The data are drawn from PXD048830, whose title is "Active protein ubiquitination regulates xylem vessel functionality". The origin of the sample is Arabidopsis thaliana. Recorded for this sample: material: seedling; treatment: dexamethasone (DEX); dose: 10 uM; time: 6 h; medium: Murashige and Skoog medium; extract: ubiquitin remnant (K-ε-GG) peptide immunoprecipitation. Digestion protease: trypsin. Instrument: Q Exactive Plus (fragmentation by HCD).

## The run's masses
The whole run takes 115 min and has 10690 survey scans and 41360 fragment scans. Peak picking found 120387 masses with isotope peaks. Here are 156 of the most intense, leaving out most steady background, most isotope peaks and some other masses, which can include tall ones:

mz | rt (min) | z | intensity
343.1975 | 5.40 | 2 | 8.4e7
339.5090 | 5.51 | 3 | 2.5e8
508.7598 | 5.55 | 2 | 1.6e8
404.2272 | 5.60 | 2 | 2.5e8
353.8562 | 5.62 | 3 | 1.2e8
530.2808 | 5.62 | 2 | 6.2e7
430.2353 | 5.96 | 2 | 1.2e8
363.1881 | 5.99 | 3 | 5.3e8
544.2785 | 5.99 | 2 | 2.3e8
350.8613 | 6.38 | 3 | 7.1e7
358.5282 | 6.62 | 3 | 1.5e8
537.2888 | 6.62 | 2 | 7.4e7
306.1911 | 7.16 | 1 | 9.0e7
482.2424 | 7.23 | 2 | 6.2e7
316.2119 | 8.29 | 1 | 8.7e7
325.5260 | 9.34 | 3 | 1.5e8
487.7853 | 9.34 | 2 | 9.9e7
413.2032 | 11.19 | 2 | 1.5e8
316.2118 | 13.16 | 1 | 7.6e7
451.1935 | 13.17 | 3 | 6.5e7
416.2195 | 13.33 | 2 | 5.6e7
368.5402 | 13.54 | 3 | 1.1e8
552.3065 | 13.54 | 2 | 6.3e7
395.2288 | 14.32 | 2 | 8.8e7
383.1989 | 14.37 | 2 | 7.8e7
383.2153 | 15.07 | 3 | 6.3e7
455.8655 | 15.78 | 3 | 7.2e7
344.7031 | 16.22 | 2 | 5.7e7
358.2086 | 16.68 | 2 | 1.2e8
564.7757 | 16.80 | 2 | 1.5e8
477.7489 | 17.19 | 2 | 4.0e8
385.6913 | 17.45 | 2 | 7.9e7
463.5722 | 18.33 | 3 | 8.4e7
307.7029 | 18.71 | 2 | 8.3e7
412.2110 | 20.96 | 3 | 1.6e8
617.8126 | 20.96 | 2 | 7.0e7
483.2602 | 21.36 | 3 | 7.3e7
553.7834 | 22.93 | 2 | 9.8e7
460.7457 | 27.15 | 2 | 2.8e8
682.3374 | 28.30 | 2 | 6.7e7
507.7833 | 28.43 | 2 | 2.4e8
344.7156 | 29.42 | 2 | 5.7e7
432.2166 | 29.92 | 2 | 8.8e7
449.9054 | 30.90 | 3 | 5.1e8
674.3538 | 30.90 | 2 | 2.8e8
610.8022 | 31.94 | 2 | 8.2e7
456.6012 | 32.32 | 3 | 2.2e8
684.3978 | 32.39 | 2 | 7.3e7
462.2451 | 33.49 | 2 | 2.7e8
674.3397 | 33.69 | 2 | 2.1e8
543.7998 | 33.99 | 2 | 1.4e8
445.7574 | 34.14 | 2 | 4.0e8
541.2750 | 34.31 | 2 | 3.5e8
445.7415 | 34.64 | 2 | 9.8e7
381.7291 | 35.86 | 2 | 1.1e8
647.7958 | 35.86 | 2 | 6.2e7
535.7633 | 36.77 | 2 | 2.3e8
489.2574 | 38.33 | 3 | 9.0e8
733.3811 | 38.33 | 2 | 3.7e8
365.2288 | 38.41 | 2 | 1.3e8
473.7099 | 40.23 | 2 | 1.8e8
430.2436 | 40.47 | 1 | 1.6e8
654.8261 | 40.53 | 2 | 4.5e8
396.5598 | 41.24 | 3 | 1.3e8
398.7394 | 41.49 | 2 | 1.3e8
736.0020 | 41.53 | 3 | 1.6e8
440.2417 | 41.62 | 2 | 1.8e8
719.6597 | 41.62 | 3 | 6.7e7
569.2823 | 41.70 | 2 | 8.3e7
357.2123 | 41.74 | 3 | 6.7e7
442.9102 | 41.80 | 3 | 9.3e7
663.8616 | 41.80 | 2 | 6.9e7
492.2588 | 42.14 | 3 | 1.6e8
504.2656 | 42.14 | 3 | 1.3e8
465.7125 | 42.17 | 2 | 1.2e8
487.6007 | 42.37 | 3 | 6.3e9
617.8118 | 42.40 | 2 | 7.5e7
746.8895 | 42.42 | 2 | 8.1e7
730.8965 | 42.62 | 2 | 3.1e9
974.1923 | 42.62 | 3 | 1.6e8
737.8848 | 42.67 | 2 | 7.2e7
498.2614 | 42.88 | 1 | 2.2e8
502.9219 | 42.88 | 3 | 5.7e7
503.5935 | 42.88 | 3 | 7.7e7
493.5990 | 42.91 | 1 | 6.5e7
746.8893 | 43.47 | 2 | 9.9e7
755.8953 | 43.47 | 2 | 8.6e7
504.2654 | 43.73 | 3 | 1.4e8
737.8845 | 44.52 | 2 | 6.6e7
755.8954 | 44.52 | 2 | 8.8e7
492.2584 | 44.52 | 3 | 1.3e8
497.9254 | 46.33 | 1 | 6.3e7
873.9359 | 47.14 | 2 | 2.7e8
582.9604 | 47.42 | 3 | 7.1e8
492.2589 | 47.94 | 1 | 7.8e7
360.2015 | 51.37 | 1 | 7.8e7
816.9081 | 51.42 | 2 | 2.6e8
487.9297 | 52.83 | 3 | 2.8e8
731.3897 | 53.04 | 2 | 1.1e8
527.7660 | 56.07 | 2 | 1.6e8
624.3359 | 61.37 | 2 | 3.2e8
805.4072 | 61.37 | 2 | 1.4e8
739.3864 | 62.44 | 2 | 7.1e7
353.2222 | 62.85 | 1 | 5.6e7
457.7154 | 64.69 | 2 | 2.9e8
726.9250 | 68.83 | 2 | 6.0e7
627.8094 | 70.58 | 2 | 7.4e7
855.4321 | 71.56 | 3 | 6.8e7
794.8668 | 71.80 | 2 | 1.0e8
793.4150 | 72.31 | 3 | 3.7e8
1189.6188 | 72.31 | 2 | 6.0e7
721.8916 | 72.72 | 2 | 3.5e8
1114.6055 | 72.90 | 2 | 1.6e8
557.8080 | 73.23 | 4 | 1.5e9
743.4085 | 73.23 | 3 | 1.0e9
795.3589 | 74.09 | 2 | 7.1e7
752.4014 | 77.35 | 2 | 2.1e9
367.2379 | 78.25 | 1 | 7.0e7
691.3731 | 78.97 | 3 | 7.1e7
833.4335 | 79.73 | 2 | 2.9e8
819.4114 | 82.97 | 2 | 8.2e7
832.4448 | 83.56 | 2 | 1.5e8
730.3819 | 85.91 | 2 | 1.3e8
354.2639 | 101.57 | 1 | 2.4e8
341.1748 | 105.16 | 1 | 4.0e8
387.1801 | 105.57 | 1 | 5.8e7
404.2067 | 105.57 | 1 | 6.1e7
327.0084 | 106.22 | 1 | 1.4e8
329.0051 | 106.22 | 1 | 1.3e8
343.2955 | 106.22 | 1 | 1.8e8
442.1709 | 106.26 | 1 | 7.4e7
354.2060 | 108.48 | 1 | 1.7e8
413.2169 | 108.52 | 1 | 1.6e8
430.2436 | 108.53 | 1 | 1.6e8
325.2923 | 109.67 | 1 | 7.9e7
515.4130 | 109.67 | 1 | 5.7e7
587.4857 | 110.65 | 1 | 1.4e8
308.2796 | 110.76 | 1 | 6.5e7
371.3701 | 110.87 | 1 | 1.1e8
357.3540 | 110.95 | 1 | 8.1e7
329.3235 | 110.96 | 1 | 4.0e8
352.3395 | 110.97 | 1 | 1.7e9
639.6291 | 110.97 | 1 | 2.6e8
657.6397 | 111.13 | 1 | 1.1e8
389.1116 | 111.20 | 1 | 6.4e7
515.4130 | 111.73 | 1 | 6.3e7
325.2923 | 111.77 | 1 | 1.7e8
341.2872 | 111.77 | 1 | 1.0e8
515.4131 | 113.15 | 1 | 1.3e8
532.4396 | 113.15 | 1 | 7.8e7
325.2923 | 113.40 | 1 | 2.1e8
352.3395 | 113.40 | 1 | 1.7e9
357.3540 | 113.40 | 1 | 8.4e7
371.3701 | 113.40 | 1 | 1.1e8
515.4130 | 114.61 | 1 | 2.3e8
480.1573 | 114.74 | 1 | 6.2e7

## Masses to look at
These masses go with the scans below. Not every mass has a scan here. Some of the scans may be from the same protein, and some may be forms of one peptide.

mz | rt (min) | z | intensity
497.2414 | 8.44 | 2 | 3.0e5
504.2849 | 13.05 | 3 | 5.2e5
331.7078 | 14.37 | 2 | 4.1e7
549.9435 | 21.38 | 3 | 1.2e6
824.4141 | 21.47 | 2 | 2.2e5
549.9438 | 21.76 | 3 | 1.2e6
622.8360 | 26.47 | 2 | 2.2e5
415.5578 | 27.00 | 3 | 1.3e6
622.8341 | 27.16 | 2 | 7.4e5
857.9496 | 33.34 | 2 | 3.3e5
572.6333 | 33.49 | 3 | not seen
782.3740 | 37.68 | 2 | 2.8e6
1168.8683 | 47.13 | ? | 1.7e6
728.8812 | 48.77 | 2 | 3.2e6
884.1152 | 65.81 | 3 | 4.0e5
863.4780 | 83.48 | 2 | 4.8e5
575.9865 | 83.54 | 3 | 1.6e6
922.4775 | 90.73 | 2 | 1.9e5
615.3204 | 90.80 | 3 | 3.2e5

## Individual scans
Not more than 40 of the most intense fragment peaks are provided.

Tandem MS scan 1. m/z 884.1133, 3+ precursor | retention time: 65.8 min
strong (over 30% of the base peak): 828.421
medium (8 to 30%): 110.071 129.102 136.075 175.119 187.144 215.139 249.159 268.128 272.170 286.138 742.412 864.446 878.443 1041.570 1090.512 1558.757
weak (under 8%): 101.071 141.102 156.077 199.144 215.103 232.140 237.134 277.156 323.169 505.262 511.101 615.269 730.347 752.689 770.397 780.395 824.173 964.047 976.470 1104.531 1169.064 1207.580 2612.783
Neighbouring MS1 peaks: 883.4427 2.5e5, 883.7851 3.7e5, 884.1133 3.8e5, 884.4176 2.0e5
Call: LYSQSETLAPPQYEGEIVK(+114.04)EPR with an M+2 precursor (fairly high, 90%)
Protein: Vesicle-associated protein 2-2 (PVA22, B9DHD7)
Ion assignments: 175.119 = y1+ | 272.170 = y2+ | 742.412 = y5+ | 1041.570 = y8+ | 1558.757 = y12+ | 828.421 = y13++ | 277.156 = b2+ | 976.470 = b9-NH3+ | 249.159 = a2+ | 187.144 = int(TL-CO) | 215.139 = int(TL) | 323.169 = int(PPQ) | 101.071 = imm. Q | 136.075 = imm. Y

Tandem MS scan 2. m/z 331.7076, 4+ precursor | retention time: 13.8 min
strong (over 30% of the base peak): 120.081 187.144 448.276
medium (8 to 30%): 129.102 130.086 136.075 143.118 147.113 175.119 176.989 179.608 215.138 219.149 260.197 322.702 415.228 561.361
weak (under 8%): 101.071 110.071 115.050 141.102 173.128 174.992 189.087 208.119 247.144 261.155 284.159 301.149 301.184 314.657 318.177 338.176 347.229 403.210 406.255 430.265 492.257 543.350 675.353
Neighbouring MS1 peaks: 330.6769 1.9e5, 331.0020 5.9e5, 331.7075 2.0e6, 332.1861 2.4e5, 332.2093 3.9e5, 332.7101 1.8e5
Call: none found

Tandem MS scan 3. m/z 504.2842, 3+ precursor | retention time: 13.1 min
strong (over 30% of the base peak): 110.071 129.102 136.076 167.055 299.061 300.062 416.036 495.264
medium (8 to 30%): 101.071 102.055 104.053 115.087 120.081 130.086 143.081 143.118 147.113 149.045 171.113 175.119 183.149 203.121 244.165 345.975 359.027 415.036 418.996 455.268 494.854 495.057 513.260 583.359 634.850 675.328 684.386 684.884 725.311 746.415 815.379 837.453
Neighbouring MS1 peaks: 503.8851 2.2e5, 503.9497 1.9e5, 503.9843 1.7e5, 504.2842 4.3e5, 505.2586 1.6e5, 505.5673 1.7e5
Call: AAVEK(+114.04)SLNPNKPK with an M+1 precursor (medium, 70%) or AAVEKSLNPNK(+114.04)PK with an M+1 precursor (very low, 10%)
Protein: Zinc finger A20 and AN1 domain-containing stress-associated protein 1 (SAP1, Q6NNI8), if the peptide is right
Ion assignments, taking the likeliest candidate: 147.113 = y1+ | 244.165 = y2+ | 583.359 = y5+ | 634.850 = y10++ | 684.386 = y11++ | 143.081 = b2+ | 129.102 = y1-H2O+ | 130.086 = y1-NH3+ | 115.087 = a2+ | 102.055 = imm. E | 684.884 = y11++ iso1

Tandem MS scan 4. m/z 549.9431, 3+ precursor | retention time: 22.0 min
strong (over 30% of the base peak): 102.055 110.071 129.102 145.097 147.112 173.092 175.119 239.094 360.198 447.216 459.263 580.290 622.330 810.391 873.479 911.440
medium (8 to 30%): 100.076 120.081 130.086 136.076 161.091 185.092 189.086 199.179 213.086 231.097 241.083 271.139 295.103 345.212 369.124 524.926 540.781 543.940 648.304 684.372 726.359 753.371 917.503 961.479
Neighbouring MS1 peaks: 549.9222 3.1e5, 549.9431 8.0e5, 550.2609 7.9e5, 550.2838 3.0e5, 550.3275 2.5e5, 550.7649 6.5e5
Call: ATEEQTASAK(+114.04)AAVEK (low, 50%) or ATEEQTASAKAAVEK(+114.04) (very low, 5%)
Protein: Zinc finger A20 and AN1 domain-containing stress-associated protein 1 (SAP1, Q6NNI8), if the peptide is right
Ion assignments, taking the likeliest candidate: 147.112 = y1+ | 917.503 = y8+ | 459.263 = y8++ | 173.092 = b2+ | 129.102 = y1-H2O+ | 130.086 = y1-NH3+ | 145.097 = a2+ | 543.940 = precursor-H2O+++ | 102.055 = imm. E

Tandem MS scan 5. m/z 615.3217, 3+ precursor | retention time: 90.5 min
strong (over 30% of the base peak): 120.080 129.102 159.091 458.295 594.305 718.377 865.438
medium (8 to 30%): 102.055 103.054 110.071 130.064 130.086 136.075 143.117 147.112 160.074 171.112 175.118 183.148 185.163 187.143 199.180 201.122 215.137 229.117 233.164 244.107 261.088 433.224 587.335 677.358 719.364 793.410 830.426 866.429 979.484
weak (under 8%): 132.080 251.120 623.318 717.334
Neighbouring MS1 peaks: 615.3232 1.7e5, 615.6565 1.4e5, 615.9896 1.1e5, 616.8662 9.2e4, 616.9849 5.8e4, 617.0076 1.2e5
Call: AKEFFLGWFMEPLTK (fairly high, 95%)
Protein: Myrosinase 2 (TGG2, Q9C5C2)
Ion assignments: 147.112 = y1+ | 458.295 = y4+ | 587.335 = y5+ | 718.377 = y6+ | 865.438 = y7+ | 433.224 = y7++ | 623.318 = b5+ | 793.410 = b7+ | 129.102 = y1-H2O+ | 130.086 = y1-NH3+ | 719.364 = b6-NH3+ | 143.117 = int(LG-CO) | 171.112 = int(LG) | 187.143 = int(LT-CO) | 215.137 = int(LT) | 244.107 = int(GW) | 261.088 = int(ME) | 102.055 = imm. E | 120.080 = imm. F | 159.091 = imm. W

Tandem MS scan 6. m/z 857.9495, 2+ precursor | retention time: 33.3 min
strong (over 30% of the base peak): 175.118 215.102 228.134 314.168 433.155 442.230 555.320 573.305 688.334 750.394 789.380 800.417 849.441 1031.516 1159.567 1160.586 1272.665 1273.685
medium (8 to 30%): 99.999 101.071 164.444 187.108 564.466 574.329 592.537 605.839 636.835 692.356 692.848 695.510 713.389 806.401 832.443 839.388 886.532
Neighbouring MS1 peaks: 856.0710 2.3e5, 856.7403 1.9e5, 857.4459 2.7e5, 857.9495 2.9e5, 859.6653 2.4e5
Call: DVVQLQK(+114.04)TDGQNVR with an M+1 precursor (high, 99%)
Protein: Vesicle-associated protein 2-2 (PVA22, B9DHD7)
Ion assignments: 175.118 = y1+ | 573.305 = y5+ | 688.334 = y6+ | 789.380 = y7+ | 1031.516 = y8+ | 1159.567 = y9+ | 1272.665 = y10+ | 636.835 = y10++ | 750.394 = y12++ | 215.102 = b2+ | 314.168 = b3+ | 442.230 = b4+ | 555.320 = b5+ | 692.356 = y11-NH3++ | 187.108 = a2+ | 228.134 = int(VQ) | 101.071 = imm. Q

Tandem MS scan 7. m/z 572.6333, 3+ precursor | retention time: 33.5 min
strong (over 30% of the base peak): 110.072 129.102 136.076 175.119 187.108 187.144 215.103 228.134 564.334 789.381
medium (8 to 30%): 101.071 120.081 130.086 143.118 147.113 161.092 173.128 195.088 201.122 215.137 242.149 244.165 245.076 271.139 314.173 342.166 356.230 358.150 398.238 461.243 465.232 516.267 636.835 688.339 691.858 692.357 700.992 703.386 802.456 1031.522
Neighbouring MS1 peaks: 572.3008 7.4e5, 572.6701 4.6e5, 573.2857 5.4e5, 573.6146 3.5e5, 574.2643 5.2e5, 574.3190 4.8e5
Call: DVVQLQK(+114.04)TDGQNVR with an M+2 precursor (fairly high, 85%) or DVVQ(+0.98)LQK(+114.04)TDGQNVR with an M+1 precursor (very low, 5%)
Protein: Vesicle-associated protein 2-2 (PVA22, B9DHD7)
Ion assignments, taking the likeliest candidate: 175.119 = y1+ | 688.339 = y6+ | 789.381 = y7+ | 1031.522 = y8+ | 516.267 = y8++ | 636.835 = y10++ | 215.103 = b2+ | 314.173 = b3+ | 691.858 = y11-H2O++ | 692.357 = y11-NH3++ | 187.108 = a2+ | 101.071 = imm. Q

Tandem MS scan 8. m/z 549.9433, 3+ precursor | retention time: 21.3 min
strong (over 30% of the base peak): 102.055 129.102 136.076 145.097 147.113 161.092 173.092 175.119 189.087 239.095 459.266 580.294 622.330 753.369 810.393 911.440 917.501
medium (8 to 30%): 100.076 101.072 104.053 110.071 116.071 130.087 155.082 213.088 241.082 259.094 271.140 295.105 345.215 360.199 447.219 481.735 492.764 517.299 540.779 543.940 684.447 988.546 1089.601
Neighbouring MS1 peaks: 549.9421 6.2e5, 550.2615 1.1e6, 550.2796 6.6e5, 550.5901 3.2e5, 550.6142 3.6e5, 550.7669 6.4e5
Call: ATEEQTASAK(+114.04)AAVEK (fairly high, 90%)
Protein: Zinc finger A20 and AN1 domain-containing stress-associated protein 1 (SAP1, Q6NNI8)
Ion assignments: 147.113 = y1+ | 517.299 = y5+ | 917.501 = y8+ | 988.546 = y9+ | 1089.601 = y10+ | 173.092 = b2+ | 129.102 = y1-H2O+ | 130.087 = y1-NH3+ | 155.082 = b2-H2O+ | 145.097 = a2+ | 543.940 = precursor-H2O+++ | 101.072 = imm. Q | 102.055 = imm. E

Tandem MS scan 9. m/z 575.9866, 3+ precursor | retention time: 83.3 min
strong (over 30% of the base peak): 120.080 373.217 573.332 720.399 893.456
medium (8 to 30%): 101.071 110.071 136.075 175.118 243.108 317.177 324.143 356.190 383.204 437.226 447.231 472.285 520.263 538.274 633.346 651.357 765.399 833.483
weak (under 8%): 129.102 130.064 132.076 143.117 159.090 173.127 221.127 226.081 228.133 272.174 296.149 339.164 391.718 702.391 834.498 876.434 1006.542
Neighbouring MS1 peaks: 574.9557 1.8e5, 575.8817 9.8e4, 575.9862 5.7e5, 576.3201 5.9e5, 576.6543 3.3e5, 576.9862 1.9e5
Call: HWITINQLFTVPTR (high, 99%)
Protein: Myrosinase 2 (TGG2, Q9C5C2)
Ion assignments: 175.118 = y1+ | 373.217 = y3+ | 472.285 = y4+ | 573.332 = y5+ | 720.399 = y6+ | 833.483 = y7+ | 324.143 = b2+ | 437.226 = b3+ | 538.274 = b4+ | 651.357 = b5+ | 765.399 = b6+ | 383.204 = b6++ | 893.456 = b7+ | 447.231 = b7++ | 1006.542 = b8+ | 356.190 = y3-NH3+ | 228.133 = y4-NH3++ | 702.391 = y6-H2O+ | 520.263 = b4-H2O+ | 633.346 = b5-H2O+ | 317.177 = b5-H2O++ | 876.434 = b7-NH3+ | 296.149 = a2+ | 243.108 = int(NQ) | 101.071 = imm. Q | 110.071 = imm. H | 120.080 = imm. F | 159.090 = imm. W

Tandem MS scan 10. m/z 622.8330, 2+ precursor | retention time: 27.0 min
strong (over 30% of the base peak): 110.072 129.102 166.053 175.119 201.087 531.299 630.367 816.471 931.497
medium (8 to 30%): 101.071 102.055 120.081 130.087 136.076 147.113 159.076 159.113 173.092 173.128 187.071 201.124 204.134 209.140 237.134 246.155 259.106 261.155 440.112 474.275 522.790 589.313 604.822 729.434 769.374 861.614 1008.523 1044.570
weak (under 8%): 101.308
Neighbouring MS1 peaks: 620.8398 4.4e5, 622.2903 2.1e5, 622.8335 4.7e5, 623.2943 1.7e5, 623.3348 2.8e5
Call: AEIDSVVGGK(+114.04)R (high, 99%)
Protein: Cytochrome P450 705A12 (CYP705A12, Q9FH67)
Ion assignments: 175.119 = y1+ | 474.275 = y3+ | 531.299 = y4+ | 630.367 = y5+ | 729.434 = y6+ | 816.471 = y7+ | 931.497 = y8+ | 1044.570 = y9+ | 522.790 = y9++ | 201.087 = b2+ | 173.092 = a2+ | 102.055 = imm. E

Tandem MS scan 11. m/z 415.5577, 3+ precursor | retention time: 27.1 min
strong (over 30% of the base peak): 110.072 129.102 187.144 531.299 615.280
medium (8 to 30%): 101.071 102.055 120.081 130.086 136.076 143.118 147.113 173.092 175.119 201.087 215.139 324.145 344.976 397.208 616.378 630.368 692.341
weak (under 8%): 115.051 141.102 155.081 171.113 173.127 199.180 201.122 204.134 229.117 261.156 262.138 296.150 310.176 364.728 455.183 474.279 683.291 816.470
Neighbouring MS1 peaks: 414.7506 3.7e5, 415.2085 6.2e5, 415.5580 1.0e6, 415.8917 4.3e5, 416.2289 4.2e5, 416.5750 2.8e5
Same neutral mass as scan 10, at another charge and at about the same time. Recurring here: scan 10's b2+, y1+, y3+, y4+, y5+ and y7+.
Call: AEIDSVVGGK(+114.04)R (high, 99%)
Protein: Cytochrome P450 705A12 (CYP705A12, Q9FH67)
Ion assignments: 175.119 = y1+ | 474.279 = y3+ | 531.299 = y4+ | 630.368 = y5+ | 816.470 = y7+ | 201.087 = b2+ | 173.092 = a2+ | 102.055 = imm. E

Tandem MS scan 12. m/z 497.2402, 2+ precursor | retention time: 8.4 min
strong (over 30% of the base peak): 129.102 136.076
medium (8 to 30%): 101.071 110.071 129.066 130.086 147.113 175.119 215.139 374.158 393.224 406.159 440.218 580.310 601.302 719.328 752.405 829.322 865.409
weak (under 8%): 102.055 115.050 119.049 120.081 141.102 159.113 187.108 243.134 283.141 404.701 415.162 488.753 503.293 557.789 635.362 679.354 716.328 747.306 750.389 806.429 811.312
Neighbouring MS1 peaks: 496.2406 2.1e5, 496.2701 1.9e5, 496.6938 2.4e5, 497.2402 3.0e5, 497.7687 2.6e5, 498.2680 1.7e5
Call: GADDK(+114.04)AFR (fairly high, 90%)
Protein: 3-ketoacyl-CoA synthase 4 (KCS4, Q9LN49)
Ion assignments: 175.119 = y1+ | 393.224 = y3+ | 635.362 = y4+ | 750.389 = y5+ | 865.409 = y6+ | 129.066 = b2+ | 101.071 = a2+ | 120.081 = imm. F

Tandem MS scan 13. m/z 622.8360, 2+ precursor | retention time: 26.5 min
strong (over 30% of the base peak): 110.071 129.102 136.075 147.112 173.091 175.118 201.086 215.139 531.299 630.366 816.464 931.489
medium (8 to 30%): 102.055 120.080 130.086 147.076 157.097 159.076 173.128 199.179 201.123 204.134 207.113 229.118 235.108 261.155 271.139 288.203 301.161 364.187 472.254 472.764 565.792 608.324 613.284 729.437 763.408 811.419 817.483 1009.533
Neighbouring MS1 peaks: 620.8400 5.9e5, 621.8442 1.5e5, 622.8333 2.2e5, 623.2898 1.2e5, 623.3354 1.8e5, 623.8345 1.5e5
Same precursor as scan 10. Shared peaks include that scan's b2+, y1+, y4+, y5+, y6+, y7+ and y8+.
Call: AEIDSVVGGK(+114.04)R (high, 99%)
Protein: Cytochrome P450 705A12 (CYP705A12, Q9FH67)
Ion assignments: 175.118 = y1+ | 531.299 = y4+ | 630.366 = y5+ | 729.437 = y6+ | 816.464 = y7+ | 931.489 = y8+ | 201.086 = b2+ | 173.091 = a2+ | 102.055 = imm. E

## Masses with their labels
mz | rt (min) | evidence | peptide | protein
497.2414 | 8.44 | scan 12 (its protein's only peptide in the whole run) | GADDK(+114.04)AFR | KCS4 (rests on one peptide)
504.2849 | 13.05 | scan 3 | AAVEK(+114.04)SLNPNKPK with an M+1 precursor (uncertain) | SAP1, if the peptide is right
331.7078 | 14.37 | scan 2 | unlabelled | -
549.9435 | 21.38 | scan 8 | ATEEQTASAK(+114.04)AAVEK | SAP1
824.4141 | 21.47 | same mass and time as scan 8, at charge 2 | ATEEQTASAK(+114.04)AAVEK | SAP1
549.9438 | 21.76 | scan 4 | ATEEQTASAK(+114.04)AAVEK (uncertain) | SAP1, if the peptide is right
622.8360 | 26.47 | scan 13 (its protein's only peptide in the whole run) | AEIDSVVGGK(+114.04)R | CYP705A12 (rests on one peptide)
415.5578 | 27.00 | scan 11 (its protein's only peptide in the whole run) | AEIDSVVGGK(+114.04)R | CYP705A12 (rests on one peptide)
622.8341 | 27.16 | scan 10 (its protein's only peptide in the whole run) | AEIDSVVGGK(+114.04)R | CYP705A12 (rests on one peptide)
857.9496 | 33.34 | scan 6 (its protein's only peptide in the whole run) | DVVQLQK(+114.04)TDGQNVR with an M+1 precursor | PVA22 (rests on one peptide)
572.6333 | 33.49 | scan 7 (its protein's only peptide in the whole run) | DVVQLQK(+114.04)TDGQNVR with an M+2 precursor | PVA22 (rests on one peptide)
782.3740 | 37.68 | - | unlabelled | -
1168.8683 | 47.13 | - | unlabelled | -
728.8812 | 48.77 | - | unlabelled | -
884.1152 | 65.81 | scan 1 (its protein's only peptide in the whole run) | LYSQSETLAPPQYEGEIVK(+114.04)EPR with an M+2 precursor | PVA22 (rests on one peptide)
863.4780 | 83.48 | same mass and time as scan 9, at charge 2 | HWITINQLFTVPTR | TGG2
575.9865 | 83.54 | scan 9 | HWITINQLFTVPTR | TGG2
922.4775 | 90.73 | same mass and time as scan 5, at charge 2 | AKEFFLGWFMEPLTK | TGG2
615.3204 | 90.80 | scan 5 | AKEFFLGWFMEPLTK | TGG2

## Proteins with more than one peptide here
- Scans 1, 6 and 7: 2 peptides of Vesicle-associated protein 2-2 (PVA22, B9DHD7). These scans cover residues 154-175 and 283-296 of its 386 residues.
- Scans 5 and 9: 2 peptides of Myrosinase 2 (TGG2, Q9C5C2). These scans cover residues 211-224 and 307-321 of its 547 residues.